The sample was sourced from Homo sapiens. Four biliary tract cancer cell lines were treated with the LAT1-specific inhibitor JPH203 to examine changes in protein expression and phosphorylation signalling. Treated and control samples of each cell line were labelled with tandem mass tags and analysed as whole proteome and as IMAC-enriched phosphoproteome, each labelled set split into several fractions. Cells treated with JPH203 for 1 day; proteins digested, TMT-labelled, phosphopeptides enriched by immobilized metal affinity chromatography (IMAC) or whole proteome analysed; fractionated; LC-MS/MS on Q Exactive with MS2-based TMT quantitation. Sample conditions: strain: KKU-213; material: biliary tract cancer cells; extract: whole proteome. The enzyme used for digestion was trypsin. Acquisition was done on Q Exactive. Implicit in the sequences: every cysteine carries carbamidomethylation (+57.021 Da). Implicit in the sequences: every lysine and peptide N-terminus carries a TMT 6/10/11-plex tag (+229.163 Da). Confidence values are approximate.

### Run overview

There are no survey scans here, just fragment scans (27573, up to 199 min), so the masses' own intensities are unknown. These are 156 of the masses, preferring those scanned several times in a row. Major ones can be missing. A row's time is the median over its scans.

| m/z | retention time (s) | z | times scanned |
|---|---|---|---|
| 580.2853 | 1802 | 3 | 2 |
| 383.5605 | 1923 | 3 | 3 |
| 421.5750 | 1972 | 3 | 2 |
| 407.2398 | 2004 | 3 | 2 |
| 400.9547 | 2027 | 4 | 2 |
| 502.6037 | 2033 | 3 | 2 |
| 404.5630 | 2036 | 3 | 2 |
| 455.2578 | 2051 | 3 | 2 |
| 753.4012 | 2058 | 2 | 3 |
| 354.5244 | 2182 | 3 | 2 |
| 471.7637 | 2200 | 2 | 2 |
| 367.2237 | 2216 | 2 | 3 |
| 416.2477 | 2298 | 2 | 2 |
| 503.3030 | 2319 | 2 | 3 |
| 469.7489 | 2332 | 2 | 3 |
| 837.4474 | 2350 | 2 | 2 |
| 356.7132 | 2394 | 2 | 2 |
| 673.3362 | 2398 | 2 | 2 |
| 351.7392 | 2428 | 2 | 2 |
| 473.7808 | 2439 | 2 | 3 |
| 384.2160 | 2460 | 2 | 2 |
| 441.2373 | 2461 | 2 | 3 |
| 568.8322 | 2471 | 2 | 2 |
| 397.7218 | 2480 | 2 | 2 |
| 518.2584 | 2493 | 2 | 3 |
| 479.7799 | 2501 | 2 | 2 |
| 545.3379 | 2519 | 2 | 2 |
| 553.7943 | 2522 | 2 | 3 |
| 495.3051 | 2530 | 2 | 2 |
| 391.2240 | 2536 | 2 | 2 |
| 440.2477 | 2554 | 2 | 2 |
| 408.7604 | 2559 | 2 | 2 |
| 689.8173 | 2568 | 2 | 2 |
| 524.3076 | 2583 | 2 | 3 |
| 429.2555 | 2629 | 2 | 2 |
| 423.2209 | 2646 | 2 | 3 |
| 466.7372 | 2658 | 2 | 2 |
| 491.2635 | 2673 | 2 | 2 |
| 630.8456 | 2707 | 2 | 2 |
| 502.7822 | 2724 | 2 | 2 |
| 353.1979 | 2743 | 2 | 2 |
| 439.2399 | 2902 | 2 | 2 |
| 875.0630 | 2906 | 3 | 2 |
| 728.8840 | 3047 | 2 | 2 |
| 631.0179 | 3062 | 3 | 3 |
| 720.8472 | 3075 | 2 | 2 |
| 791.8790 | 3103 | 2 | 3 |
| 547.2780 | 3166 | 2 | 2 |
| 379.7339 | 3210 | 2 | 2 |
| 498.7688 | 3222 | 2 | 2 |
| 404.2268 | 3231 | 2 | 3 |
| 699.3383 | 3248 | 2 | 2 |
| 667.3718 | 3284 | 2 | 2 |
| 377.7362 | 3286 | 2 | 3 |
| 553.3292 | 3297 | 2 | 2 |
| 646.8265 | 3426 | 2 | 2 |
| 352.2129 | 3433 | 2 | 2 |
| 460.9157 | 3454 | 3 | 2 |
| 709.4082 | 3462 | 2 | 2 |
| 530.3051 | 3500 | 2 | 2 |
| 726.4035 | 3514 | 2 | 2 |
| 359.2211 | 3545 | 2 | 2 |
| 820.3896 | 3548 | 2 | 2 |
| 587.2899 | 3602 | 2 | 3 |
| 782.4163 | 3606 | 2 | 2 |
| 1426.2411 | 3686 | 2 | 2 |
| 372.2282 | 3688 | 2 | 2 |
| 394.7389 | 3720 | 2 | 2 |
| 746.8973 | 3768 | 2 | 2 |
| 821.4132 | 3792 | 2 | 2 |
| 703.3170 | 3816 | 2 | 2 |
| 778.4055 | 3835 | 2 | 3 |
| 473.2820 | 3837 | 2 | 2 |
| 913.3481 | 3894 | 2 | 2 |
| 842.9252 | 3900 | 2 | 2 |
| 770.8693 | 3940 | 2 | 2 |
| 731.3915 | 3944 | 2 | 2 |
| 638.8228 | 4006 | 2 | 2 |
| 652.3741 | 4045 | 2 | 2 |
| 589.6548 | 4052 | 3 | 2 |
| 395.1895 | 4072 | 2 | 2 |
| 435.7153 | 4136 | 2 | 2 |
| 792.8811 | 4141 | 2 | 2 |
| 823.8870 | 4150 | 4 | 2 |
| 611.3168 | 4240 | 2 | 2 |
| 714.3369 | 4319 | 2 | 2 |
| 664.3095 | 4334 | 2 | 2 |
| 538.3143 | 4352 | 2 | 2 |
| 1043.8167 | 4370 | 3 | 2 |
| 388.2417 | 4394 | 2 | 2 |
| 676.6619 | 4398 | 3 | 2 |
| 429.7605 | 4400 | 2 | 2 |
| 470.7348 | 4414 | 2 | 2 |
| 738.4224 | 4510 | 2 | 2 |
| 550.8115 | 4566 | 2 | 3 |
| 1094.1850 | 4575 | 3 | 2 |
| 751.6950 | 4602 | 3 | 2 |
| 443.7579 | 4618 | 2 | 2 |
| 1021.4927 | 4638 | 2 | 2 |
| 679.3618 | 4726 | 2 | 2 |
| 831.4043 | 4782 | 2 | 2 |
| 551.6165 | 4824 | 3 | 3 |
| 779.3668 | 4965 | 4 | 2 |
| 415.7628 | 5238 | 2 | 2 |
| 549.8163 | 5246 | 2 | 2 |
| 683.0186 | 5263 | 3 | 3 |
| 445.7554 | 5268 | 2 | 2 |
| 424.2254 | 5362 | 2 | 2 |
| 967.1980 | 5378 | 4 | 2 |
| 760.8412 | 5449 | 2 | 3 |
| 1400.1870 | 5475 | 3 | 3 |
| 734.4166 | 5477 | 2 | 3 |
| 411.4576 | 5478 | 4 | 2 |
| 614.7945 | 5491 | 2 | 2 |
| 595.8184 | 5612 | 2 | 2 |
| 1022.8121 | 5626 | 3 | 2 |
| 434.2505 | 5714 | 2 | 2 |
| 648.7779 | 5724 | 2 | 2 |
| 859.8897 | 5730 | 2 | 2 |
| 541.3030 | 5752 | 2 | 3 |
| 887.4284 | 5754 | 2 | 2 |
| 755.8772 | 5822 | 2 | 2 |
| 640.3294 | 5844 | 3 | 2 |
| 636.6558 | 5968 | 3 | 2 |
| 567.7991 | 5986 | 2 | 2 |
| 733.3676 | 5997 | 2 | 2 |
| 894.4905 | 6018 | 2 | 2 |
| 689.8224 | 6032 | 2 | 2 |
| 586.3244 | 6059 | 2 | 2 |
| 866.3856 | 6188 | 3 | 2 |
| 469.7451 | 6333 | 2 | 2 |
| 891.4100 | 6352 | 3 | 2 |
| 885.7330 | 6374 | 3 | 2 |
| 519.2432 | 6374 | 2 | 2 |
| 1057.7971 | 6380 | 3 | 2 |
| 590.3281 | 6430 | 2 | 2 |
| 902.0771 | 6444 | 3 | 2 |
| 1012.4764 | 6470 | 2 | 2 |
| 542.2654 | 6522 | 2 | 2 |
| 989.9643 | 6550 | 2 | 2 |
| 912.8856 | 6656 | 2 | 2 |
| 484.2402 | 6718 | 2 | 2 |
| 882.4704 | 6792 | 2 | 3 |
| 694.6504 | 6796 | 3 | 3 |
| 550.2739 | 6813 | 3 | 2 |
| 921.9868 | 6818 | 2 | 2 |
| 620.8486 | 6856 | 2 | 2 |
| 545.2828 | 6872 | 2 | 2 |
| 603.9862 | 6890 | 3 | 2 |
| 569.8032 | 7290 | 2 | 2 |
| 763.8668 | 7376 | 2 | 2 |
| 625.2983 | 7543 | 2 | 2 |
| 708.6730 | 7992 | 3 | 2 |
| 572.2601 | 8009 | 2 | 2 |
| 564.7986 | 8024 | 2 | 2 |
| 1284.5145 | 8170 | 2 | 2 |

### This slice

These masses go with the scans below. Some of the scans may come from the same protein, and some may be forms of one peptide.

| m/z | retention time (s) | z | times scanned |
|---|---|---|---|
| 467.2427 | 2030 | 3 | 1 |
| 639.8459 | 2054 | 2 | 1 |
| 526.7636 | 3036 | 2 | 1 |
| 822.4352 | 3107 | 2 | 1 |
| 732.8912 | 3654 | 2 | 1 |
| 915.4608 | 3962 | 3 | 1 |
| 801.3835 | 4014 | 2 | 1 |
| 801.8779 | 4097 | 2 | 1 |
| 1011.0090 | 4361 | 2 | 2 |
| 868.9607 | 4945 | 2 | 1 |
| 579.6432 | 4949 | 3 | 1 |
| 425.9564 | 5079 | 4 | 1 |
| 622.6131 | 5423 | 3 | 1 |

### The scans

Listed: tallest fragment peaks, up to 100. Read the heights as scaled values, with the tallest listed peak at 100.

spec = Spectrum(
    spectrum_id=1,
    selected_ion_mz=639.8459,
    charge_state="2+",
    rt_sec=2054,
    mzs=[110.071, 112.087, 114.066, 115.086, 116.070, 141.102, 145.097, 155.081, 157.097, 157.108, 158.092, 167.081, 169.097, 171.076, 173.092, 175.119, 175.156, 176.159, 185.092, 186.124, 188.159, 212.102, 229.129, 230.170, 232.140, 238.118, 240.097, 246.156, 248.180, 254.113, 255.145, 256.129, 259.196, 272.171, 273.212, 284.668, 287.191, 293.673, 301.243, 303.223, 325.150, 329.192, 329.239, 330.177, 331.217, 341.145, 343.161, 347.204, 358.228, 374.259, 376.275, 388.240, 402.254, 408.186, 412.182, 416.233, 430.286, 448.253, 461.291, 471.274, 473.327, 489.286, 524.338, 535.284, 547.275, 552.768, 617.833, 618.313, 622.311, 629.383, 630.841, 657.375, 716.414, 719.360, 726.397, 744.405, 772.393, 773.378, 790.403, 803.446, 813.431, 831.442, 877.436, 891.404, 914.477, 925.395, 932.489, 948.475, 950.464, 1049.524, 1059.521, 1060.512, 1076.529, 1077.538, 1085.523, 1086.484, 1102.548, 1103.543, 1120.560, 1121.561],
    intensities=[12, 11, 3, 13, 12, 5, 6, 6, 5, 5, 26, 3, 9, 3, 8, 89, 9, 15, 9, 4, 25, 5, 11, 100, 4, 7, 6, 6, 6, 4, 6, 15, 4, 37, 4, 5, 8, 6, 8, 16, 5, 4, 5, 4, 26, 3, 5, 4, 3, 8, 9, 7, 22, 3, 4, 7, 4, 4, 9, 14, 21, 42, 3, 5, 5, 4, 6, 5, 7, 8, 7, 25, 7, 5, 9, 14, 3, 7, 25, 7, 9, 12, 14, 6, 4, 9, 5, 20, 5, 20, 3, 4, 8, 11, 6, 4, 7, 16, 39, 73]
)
Assigned peaks: 230.170 [cleaved tag]; 175.119 [y1]; 489.286 [b3]; 331.217 [b1]; 158.092 [y1-NH3]; 790.403 [y8]; 657.375 [b5]; 402.254 [b2]; 948.475 [y10]; 303.223 [a1]; 256.129 [internal-ASP]; 471.274 [b3-H2O]; 877.436 [y9]; 744.405 [b6]; 831.442 [b7]; 112.087 [R-NH3 immonium]; 229.129 [y2-NH3]; 813.431 [b7-H2O]; 461.291 [a3]; 726.397 [b6-H2O]; 374.259 [a2]; 629.383 [a5]; 622.311 [y6]; 630.841 [p-H2O(2+)]; 716.414 [a6]; 773.378 [y8-NH3]; 238.118 [internal-ASP-H2O]; 803.446 [a7]; 246.156 [y2]; 535.284 [y5]; 157.108 [y1-H2O]; 343.161 [internal-SPAS]; 932.489 [b8]; 914.477 [b8-H2O]; 448.253 [y4]; 347.204 [y3]; 329.192 [y3-H2O]; 330.177 [y3-NH3]; 772.393 [y8-H2O]
Proposed sequence: TASPASSTTAR
Match probability: 99%

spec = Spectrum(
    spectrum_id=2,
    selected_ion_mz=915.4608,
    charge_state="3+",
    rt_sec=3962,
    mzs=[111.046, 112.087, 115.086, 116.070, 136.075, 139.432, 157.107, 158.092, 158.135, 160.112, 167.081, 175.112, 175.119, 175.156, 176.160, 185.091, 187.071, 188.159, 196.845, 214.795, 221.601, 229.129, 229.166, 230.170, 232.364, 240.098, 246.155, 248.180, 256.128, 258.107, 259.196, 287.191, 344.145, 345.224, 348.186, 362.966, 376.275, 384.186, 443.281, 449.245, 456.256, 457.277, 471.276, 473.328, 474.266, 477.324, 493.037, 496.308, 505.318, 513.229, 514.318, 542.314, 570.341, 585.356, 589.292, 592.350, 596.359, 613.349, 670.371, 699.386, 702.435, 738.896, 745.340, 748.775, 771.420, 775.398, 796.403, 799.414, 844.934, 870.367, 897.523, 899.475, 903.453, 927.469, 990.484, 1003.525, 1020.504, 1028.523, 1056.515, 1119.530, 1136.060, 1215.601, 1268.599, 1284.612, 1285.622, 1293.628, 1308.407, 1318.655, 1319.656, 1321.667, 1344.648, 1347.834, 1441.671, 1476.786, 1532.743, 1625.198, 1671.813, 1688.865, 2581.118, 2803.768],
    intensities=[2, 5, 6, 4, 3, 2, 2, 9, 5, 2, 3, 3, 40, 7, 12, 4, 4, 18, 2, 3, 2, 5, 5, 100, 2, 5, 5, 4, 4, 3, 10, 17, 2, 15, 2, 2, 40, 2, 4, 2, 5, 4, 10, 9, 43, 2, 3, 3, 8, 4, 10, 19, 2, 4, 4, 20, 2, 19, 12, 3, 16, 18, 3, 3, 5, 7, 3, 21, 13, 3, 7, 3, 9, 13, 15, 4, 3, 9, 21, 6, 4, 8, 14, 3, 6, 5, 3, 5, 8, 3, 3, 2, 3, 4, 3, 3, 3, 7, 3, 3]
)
Assigned peaks: 230.170 [cleaved tag]; 474.266 [y4]; 175.119 [y1]; 1056.515 [b9]; 799.414 [b7]; 613.349 [b5]; 542.314 [b4]; 738.896 [y12(2+)]; 287.191 [b1]; 345.224 [y3]; 990.484 [y10]; 1268.599 [b11]; 844.934 [y14(2+)]; 927.469 [b8]; 670.371 [b6]; 471.276 [b3]; 259.196 [a1]; 514.318 [a4]; 158.092 [y1-NH3]; 903.453 [y9]; 1028.523 [a9]; 775.398 [y7]; 1688.865 [y14]; 1285.622 [b22(2+)]; 1119.530 [y11]; 771.420 [a7]; 456.256 [y4-H2O]; 246.155 [y2]; 112.087 [R-NH3 immonium]; 240.098 [internal-EQ-H2O]; 229.129 [y2-NH3]; 1476.786 [y12]; 187.071 [internal-GE]; 585.356 [a5]; 443.281 [a3]; 256.128 [internal-PSA]; 1136.060 [b19(2+)]; 589.292 [y5]; 185.091 [internal-PS]; 513.229 [internal-PSAAGE]; 258.107 [internal-EQ]; 1020.504 [b17-NH3(2+)]; 899.475 [a8]; 167.081 [internal-PS-H2O]; 699.386 [internal-EPDK]; 796.403 [y13(2+)]; 570.341 [internal-PDK]; 344.145 [internal-VDE]; 384.186 [internal-PSAAG]; 157.107 [y1-H2O]
Proposed sequence: GPSAAGEQEPDKESGASVDEVAR
Match probability: 99%

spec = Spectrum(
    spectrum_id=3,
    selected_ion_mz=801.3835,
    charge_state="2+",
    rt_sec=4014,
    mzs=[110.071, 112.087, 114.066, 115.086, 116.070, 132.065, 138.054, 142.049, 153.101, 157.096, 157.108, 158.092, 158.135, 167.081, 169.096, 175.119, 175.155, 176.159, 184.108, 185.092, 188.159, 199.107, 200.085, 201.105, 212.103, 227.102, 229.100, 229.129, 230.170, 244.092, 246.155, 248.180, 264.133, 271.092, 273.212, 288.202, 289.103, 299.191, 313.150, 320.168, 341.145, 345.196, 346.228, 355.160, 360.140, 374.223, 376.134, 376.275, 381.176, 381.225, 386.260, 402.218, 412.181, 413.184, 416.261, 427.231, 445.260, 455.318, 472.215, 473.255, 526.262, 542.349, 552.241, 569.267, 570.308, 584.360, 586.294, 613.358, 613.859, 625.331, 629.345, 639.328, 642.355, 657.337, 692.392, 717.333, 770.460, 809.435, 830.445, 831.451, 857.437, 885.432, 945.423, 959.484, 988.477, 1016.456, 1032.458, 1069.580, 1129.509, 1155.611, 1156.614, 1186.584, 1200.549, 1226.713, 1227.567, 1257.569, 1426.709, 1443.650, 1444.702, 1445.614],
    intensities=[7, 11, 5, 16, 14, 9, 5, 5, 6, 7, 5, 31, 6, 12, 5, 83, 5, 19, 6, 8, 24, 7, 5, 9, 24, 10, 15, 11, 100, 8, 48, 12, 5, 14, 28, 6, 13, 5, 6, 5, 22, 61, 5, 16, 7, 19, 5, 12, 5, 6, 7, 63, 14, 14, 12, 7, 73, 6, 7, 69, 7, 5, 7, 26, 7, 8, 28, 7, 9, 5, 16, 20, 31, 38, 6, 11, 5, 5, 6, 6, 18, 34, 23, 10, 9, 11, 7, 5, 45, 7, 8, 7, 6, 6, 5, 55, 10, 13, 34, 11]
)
Assigned peaks: 230.170 [cleaved tag]; 175.119 [y1]; 445.260 [a3]; 473.255 [b3]; 402.218 [b2]; 345.196 [b1]; 1257.569 [y12]; 246.155 [y2]; 1129.509 [y10]; 657.337 [b5]; 885.432 [b7]; 158.092 [y1-NH3]; 586.294 [y5]; 569.267 [y5-NH3]; 212.103 [internal-PN]; 945.423 [y8]; 341.145 [internal-PNE]; 639.328 [b5-H2O]; 374.223 [a2]; 857.437 [a7]; 629.345 [a5]; 229.100 [internal-PM]; 413.184 [internal-PSPM]; 412.181 [internal-PNEA]; 167.081 [internal-PS-H2O]; 229.129 [y2-NH3]; 112.087 [R-NH3 immonium]; 717.333 [y6]; 201.105 [internal-PM-CO]; 185.092 [internal-PS]; 244.092 [internal-NE]; 472.215 [y4-NH3]; 1032.458 [y9]; 360.140 [internal-PMM]; 570.308 [b4]; 157.096 [internal-PS-CO]; 1200.549 [y11]; 184.108 [internal-PN-CO]; 313.150 [internal-GAPS]; 157.108 [y1-H2O]; 169.096 [internal-AP]; 1227.567 [b10]
Proposed sequence: DGAPSPMMPNEAR
Match probability: 99%

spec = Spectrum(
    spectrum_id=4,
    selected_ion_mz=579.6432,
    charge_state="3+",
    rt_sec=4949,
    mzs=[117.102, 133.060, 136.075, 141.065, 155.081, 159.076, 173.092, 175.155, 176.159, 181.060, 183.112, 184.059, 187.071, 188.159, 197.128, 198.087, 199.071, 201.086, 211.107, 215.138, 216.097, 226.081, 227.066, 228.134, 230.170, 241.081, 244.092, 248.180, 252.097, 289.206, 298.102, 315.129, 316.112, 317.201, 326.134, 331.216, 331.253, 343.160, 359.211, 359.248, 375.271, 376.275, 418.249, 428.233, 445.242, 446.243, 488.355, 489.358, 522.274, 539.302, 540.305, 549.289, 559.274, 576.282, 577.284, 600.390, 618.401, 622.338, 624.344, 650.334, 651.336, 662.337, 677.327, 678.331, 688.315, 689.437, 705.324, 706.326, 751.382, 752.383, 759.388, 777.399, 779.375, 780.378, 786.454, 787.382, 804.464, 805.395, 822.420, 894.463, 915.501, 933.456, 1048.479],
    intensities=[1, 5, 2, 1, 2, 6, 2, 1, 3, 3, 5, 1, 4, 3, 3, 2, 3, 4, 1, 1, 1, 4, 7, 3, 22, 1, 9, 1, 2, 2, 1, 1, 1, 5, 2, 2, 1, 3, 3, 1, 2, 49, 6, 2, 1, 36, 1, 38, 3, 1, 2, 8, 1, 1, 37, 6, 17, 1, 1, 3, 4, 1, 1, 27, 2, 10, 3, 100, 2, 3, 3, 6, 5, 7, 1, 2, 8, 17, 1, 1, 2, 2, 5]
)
Assigned peaks: 706.326 [b4]; 376.275 [y1]; 489.358 [y2]; 577.284 [b3]; 446.243 [b2]; 678.331 [a4]; 230.170 [cleaved tag]; 805.395 [b5]; 618.401 [y3]; 689.437 [y4]; 244.092 [internal-QD]; 804.464 [y5]; 549.289 [a3]; 600.390 [y3-H2O]; 777.399 [a5]; 418.249 [a2]; 159.076 [internal-DA-CO]; 317.201 [b1]; 1048.479 [b7]; 187.071 [internal-DA]; 201.086 [internal-AE]; 343.160 [internal-VQD]; 228.134 [internal-VQ]; 915.501 [y6-NH3]; 933.456 [b6]; 289.206 [a1]; 173.092 [internal-AE-CO]; 787.382 [b5-H2O]; 688.315 [b4-H2O]; 428.233 [b2-H2O]; 315.129 [internal-QDA]; 216.097 [internal-QD-CO]; 359.248 [y1-NH3]; 298.102 [internal-DAE-H2O]; 786.454 [y5-H2O]; 559.274 [b3-H2O]; 316.112 [internal-DAE]
Proposed sequence: SEMEVQDAELK
Match probability: 99%

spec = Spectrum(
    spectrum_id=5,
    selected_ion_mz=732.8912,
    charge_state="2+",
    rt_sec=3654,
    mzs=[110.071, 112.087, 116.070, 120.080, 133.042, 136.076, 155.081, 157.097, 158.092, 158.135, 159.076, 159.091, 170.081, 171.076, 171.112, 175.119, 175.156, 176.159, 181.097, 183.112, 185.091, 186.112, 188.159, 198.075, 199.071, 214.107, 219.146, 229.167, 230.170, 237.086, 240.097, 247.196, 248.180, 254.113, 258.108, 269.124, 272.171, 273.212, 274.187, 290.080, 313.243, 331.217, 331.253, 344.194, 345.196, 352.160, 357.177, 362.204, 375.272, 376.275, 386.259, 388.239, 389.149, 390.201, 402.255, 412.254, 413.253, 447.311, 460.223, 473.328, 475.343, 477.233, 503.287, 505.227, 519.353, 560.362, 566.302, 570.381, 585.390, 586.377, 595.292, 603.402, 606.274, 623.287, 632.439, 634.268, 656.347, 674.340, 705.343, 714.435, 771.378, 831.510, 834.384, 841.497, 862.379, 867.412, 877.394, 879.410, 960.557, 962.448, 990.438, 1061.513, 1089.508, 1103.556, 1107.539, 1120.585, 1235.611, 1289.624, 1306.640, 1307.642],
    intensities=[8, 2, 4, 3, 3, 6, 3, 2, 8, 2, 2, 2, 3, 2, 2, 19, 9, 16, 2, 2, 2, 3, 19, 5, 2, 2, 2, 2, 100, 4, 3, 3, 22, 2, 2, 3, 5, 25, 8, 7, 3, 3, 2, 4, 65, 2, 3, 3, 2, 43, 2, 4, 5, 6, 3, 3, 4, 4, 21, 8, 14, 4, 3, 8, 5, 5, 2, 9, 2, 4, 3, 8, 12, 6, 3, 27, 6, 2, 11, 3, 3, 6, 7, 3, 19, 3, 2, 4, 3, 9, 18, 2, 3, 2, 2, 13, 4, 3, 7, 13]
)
Assigned peaks: 230.170 [cleaved tag]; 345.196 [b1]; 376.275 [y1]; 634.268 [b3]; 862.379 [b5]; 990.438 [b6]; 475.343 [y2]; 1120.585 [y7]; 606.274 [a3]; 962.448 [a6]; 603.402 [y3]; 505.227 [b2]; 834.384 [a5]; 831.510 [y5]; 389.149 [internal-CEV]; 477.233 [a2]; 586.377 [y3-NH3]; 714.435 [y4-H2O]; 133.042 [C(cam) immonium]; 357.177 [internal-VEQ]; 960.557 [y6]; 1089.508 [b7]; 585.390 [y3-H2O]; 1103.556 [y7-NH3]; 1061.513 [a7]
Proposed sequence: N(deam)CEVEQVK
Match probability: 99%

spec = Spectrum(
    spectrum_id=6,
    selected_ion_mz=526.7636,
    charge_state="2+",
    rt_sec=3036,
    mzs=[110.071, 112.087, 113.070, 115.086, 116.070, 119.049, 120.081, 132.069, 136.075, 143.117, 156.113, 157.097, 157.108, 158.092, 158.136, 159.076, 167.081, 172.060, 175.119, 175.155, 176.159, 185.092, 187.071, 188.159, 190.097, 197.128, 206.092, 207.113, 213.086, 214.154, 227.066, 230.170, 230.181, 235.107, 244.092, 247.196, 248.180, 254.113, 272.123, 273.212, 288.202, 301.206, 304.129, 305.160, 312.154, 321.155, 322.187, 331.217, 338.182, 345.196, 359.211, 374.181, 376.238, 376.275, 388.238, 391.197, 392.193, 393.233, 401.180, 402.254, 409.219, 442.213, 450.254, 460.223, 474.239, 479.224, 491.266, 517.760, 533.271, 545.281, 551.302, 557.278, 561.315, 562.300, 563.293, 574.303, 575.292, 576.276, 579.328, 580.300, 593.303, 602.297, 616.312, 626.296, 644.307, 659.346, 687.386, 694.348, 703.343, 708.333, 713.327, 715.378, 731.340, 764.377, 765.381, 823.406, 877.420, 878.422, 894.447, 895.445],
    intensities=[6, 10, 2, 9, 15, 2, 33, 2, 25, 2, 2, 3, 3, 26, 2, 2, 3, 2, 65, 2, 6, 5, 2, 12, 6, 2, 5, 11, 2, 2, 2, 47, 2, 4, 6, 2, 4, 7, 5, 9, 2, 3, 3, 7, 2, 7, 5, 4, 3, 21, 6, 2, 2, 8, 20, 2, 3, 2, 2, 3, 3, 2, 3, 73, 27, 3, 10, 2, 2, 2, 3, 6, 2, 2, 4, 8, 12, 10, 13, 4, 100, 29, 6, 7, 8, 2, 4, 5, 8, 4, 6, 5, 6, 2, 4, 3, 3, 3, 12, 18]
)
Assigned peaks: 593.303 [y5]; 460.223 [b2]; 175.119 [y1]; 230.170 [cleaved tag]; 120.081 [F immonium]; 158.092 [y1-NH3]; 345.196 [b1]; 575.292 [y5-H2O]; 207.113 [internal-SF-CO]; 576.276 [y5-NH3]; 112.087 [R-NH3 immonium]; 703.343 [a5]; 644.307 [b4]; 305.160 [y2-NH3]; 626.296 [b4-H2O]; 254.113 [internal-PSS-H2O]; 731.340 [b5]; 616.312 [a4]; 713.327 [b5-H2O]; 557.278 [b3]; 185.092 [internal-PS]; 272.123 [internal-PSS]; 322.187 [y2]; 708.333 [y6]; 235.107 [internal-SF]; 157.097 [internal-PS-CO]; 157.108 [y1-H2O]; 479.224 [y4-NH3]; 392.193 [y3-NH3]; 167.081 [internal-PS-H2O]; 409.219 [y3]; 213.086 [internal-DP]; 442.213 [b2-H2O]; 517.760 [p-H2O(2+)]
Proposed sequence: DDPSSFR
Match probability: 99%

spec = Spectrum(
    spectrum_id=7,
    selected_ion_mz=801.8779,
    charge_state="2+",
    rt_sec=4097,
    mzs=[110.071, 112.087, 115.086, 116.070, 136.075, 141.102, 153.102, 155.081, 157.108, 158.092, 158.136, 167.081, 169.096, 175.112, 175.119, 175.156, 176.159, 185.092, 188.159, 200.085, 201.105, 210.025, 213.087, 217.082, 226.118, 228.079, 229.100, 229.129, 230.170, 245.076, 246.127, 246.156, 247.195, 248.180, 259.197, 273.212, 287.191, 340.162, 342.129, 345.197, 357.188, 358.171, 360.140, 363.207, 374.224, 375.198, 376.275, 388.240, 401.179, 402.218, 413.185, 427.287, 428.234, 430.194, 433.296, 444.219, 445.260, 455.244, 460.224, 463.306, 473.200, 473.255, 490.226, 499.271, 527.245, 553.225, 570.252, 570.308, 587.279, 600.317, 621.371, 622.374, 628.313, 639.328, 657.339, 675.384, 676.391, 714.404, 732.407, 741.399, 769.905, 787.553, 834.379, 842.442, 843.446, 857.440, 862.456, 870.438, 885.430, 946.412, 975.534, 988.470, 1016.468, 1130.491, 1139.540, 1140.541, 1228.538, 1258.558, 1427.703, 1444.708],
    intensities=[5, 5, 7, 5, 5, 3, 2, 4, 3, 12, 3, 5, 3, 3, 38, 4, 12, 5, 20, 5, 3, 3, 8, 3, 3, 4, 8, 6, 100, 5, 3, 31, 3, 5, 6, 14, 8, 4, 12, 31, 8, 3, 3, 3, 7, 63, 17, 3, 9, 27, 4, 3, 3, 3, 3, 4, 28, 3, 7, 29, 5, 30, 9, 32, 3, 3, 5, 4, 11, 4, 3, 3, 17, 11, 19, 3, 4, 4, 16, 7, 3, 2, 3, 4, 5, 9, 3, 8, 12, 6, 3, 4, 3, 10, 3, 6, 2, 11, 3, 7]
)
Compared with scan 3, this peptide measures about 0.99 Da heavier. Shared peaks include scan 3's b1, b2, b3, b4, b5, b7, y1 and y2. Shifted by that mass: that scan's y5 to 587.279, y8 to 946.412, y10 to 1130.491, y12 to 1258.558.
Assigned peaks: 230.170 [cleaved tag]; 375.198 [y3]; 175.119 [y1]; 345.197 [b1]; 246.156 [y2]; 473.255 [b3]; 445.260 [a3]; 402.218 [b2]; 657.339 [b5]; 342.129 [internal-PN(deam)E]; 885.430 [b7]; 158.092 [y1-NH3]; 587.279 [y5]; 639.328 [b5-H2O]; 1258.558 [y12]; 1130.491 [y10]; 857.440 [a7]; 490.226 [y4]; 357.188 [y3-H2O]; 213.087 [internal-PN(deam)]; 229.100 [internal-PM]; 374.224 [a2]; 229.129 [y2-NH3]; 946.412 [y8]; 473.200 [y4-NH3]; 185.092 [internal-PS]; 570.252 [y5-NH3]; 245.076 [internal-N(deam)E]; 167.081 [internal-PS-H2O]; 112.087 [R-NH3 immonium]; 413.185 [internal-PSPM]; 570.308 [b4]; 1016.468 [b8]; 157.108 [y1-H2O]; 226.118 [internal-GAP]; 141.102 [internal-AP-CO]; 358.171 [y3-NH3]; 217.082 [internal-N(deam)E-CO]; 201.105 [internal-PM-CO]; 360.140 [internal-PMM]; 169.096 [internal-AP]; 455.244 [b3-H2O]
Proposed sequence: DGAPSPMMPN(deam)EAR
Match probability: 99%

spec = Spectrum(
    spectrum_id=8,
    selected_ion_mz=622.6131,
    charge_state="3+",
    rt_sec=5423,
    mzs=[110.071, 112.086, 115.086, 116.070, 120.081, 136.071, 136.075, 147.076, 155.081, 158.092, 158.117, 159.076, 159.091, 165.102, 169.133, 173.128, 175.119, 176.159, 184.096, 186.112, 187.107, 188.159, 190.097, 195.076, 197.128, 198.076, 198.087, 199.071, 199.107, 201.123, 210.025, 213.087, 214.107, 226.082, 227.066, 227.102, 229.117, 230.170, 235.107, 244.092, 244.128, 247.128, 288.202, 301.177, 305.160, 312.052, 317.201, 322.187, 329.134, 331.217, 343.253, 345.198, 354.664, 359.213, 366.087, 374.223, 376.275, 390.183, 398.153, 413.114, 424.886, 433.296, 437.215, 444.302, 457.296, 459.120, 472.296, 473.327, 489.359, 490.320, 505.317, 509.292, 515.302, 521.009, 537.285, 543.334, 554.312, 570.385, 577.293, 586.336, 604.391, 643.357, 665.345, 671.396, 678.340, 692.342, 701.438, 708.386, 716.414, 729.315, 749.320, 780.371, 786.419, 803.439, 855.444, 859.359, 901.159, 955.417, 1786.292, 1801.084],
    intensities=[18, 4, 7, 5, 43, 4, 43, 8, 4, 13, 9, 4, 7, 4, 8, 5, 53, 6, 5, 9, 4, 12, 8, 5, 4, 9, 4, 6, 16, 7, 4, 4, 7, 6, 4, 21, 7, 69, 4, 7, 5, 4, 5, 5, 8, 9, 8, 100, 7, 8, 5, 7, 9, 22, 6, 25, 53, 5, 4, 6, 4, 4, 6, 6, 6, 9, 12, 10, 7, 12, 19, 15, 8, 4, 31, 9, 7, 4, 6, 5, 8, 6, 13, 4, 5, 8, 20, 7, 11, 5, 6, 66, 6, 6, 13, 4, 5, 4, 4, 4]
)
Assigned peaks: 322.187 [y2]; 230.170 [cleaved tag]; 780.371 [b5]; 175.119 [y1]; 120.081 [F immonium]; 136.075 [Y immonium]; 537.285 [b3]; 374.223 [b2]; 509.292 [a3]; 665.345 [b4]; 158.092 [y1-NH3]; 305.160 [y2-NH3]; 317.201 [b1]; 437.215 [y3]; 729.315 [y5]; 112.086 [R-NH3 immonium]; 955.417 [y7]
Proposed sequence: SGYQDMPEYEN(deam)FR
Match probability: 99%

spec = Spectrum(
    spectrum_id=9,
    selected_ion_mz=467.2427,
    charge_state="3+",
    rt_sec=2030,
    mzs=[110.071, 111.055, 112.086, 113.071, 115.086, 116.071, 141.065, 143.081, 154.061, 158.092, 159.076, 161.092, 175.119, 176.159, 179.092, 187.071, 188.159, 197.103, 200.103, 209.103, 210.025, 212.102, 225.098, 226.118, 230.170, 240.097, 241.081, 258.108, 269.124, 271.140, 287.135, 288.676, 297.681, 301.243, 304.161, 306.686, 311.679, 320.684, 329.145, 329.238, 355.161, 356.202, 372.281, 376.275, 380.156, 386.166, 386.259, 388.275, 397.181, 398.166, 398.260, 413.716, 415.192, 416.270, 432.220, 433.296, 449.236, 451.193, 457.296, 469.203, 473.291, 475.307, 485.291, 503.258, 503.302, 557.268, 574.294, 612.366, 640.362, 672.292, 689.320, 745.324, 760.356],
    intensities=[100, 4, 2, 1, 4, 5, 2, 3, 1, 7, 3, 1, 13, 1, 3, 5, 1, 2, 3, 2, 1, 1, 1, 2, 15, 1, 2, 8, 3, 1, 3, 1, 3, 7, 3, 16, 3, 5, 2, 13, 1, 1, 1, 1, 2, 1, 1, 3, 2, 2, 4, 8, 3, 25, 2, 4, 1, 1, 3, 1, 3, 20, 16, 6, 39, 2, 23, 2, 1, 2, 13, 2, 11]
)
Assigned peaks: none made
Proposed sequence: no reliable match

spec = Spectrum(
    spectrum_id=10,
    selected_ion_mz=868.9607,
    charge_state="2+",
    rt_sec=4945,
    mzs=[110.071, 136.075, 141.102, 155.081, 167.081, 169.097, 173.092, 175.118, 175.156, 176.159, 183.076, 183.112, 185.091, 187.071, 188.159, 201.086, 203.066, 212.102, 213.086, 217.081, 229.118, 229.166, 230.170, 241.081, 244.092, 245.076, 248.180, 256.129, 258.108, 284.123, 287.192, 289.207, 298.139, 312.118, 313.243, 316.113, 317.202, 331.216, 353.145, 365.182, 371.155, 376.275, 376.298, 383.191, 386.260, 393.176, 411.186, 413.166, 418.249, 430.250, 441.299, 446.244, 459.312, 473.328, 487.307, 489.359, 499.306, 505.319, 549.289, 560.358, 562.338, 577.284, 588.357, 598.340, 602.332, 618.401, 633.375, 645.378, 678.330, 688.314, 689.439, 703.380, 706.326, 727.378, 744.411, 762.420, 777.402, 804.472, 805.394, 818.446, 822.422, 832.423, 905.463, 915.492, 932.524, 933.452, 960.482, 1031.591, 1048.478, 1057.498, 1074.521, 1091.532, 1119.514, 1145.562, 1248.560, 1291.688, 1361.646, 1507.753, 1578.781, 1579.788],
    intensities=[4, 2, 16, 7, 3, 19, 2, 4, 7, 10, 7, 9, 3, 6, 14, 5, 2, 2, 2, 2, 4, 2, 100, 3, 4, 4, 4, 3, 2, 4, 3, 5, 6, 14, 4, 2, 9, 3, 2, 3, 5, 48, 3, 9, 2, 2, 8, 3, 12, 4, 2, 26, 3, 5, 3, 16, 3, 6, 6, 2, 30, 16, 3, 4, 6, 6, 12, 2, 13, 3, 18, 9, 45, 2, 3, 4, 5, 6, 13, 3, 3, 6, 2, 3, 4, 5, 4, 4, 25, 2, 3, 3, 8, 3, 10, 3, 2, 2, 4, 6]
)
The same neutral mass as scan 4, in a different charge state and at about the same time. Recurring here: that scan's b5, b6, b7, y1, y2, y3, y4 and y5.
Assigned peaks: 230.170 [cleaved tag]; 376.275 [y1]; 706.326 [b4]; 446.244 [b2]; 1048.478 [b7]; 689.439 [y4]; 577.284 [b3]; 489.359 [y2]; 678.330 [a4]; 805.394 [b5]; 418.249 [a2]; 1248.560 [b9]; 317.202 [b1]; 1119.514 [b8]; 618.401 [y3]; 549.289 [a3]; 804.472 [y5]; 777.402 [a5]; 933.452 [b6]; 289.207 [a1]; 1031.591 [y7]; 932.524 [y6]; 915.492 [y6-NH3]; 688.314 [b4-H2O]; 905.463 [a6]; 1361.646 [b10]; 316.113 [internal-DAE]
Proposed sequence: SEMEVQDAELK
Match probability: 99%

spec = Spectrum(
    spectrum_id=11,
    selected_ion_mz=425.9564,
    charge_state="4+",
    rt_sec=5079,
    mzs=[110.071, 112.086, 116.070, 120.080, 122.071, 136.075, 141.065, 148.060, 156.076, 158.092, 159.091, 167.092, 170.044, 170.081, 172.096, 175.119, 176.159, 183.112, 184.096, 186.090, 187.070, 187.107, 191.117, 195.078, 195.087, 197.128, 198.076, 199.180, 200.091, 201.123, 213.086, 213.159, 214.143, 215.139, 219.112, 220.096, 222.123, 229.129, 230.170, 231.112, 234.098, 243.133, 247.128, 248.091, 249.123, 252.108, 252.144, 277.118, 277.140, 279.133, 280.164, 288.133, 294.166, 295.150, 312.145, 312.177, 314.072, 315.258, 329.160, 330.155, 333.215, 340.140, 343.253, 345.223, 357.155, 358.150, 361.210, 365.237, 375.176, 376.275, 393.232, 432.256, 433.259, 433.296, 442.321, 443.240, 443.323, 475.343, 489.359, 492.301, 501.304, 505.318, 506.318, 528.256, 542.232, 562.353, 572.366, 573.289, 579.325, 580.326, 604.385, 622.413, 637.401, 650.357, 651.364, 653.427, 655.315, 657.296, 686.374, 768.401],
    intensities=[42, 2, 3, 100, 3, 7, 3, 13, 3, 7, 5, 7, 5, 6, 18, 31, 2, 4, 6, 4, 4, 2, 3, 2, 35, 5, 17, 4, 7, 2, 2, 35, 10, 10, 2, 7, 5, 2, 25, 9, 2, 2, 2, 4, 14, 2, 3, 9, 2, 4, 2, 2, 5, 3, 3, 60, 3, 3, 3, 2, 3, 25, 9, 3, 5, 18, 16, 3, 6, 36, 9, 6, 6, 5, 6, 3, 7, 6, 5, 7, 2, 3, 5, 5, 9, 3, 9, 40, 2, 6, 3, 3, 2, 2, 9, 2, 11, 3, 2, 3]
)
Assigned peaks: none made
Proposed sequence: unknown

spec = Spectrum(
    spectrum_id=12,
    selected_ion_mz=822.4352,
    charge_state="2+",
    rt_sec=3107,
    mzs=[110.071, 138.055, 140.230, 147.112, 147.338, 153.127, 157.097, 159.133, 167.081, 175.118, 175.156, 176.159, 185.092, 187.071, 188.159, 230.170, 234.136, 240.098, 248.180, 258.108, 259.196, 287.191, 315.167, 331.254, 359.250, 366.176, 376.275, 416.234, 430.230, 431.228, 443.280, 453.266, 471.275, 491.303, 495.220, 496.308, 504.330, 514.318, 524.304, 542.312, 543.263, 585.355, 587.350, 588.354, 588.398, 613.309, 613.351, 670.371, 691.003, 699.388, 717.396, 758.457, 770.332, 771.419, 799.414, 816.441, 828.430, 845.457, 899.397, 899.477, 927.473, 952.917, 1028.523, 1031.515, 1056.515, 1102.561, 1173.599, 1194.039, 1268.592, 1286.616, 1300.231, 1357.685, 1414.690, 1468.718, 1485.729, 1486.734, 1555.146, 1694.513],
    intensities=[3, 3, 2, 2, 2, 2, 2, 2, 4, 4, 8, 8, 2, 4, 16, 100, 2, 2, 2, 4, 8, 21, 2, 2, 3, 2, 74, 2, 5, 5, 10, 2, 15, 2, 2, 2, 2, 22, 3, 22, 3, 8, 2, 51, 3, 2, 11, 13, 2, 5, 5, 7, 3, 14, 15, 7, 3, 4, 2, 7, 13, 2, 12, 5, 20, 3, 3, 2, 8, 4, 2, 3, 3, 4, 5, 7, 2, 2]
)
Relative to scan 2, the neutral mass is about 1100.50 Da lighter. Shared peaks include that scan's b3, b4, b5, b6, b7, b8, b9 and b11. Moved by the same mass: scan 2's y12 to 376.275 (y1 here), y14 to 588.354 (y3 here).
Assigned peaks: 230.170 [cleaved tag]; 376.275 [y1]; 588.354 [y3]; 542.312 [b4]; 514.318 [a4]; 287.191 [b1]; 1056.515 [b9]; 471.275 [b3]; 799.414 [b7]; 771.419 [a7]; 927.473 [b8]; 670.371 [b6]; 1028.523 [a9]; 613.351 [b5]; 443.280 [a3]; 585.355 [a5]; 259.196 [a1]; 1268.592 [b11]; 899.477 [a8]; 717.396 [y4]; 1031.515 [y7]; 699.388 [y4-H2O]; 258.108 [internal-EQ]; 167.081 [internal-PS-H2O]; 187.071 [internal-GE]; 845.457 [y5]; 828.430 [y5-NH3]; 1102.561 [y8]; 1173.599 [y9]; 524.304 [b4-H2O]; 1357.685 [y11]; 359.250 [y1-NH3]; 185.092 [internal-PS]; 491.303 [y2]; 453.266 [b3-H2O]; 157.097 [internal-PS-CO]; 240.098 [internal-EQ-H2O]
Proposed sequence: GPSAAGEQEPDK
Match probability: 99%

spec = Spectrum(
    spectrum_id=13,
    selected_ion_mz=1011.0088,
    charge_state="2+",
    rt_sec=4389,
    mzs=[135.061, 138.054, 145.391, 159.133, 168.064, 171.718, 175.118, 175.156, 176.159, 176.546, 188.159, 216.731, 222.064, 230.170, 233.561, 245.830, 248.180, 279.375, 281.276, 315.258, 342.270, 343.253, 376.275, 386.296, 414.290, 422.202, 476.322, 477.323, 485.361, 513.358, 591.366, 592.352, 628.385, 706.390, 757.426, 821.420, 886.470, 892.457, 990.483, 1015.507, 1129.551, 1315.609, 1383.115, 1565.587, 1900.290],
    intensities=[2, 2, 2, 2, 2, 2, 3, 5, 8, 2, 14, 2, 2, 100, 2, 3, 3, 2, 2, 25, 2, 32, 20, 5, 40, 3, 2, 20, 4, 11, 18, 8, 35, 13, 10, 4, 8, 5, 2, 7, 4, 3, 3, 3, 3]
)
Assigned peaks: 230.170 [cleaved tag]; 414.290 [b2]; 628.385 [b4]; 343.253 [b1]; 315.258 [a1]; 477.323 [y2]; 376.275 [y1]; 591.366 [y3]; 706.390 [y4]; 513.358 [b3]; 757.426 [b5]; 886.470 [b6]; 1015.507 [b7]; 386.296 [a2]; 892.457 [y6]; 1129.551 [b8]; 485.361 [a3]; 821.420 [y5]; 1315.609 [b10]
Proposed sequence: LAVDEEENADN(deam)NTK
Match probability: 55%
Not ruled out: LAVDEEENADNN(deam)TK (prob. 40%)
Positional isomers that this scan does not fully resolve.

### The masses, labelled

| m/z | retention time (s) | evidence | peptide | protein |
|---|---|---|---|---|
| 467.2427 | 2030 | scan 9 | unknown | - |
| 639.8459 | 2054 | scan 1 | TASPASSTTAR | PDLIM1 |
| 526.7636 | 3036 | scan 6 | DDPSSFR | SEC23A |
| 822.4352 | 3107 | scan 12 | GPSAAGEQEPDK | METAP2 |
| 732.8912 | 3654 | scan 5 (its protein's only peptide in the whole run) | N(deam)CEVEQVK | PISD (rests on one peptide) |
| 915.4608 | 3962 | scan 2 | GPSAAGEQEPDKESGASVDEVAR | METAP2 |
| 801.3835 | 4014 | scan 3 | DGAPSPMMPNEAR | POLR2B |
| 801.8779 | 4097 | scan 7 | DGAPSPMMPN(deam)EAR | POLR2B |
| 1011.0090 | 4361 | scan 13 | LAVDEEENADN(deam)NTK (site uncertain) | TFRC |
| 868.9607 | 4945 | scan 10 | SEMEVQDAELK | PA2G4 |
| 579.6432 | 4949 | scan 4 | SEMEVQDAELK | PA2G4 |
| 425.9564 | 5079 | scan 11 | unknown | - |
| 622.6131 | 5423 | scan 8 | SGYQDMPEYEN(deam)FR | SEC23A |

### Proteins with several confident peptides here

- Scans 2 and 12: 2 peptides of Methionine aminopeptidase 2 (METAP2, P50579). These scans cover residues 47-69 of its 478 residues.
- Scans 6 and 8: 2 peptides of Protein transport protein Sec23A (SEC23A, Q15436). These scans cover residues 563-569 and 670-682 of its 765 residues.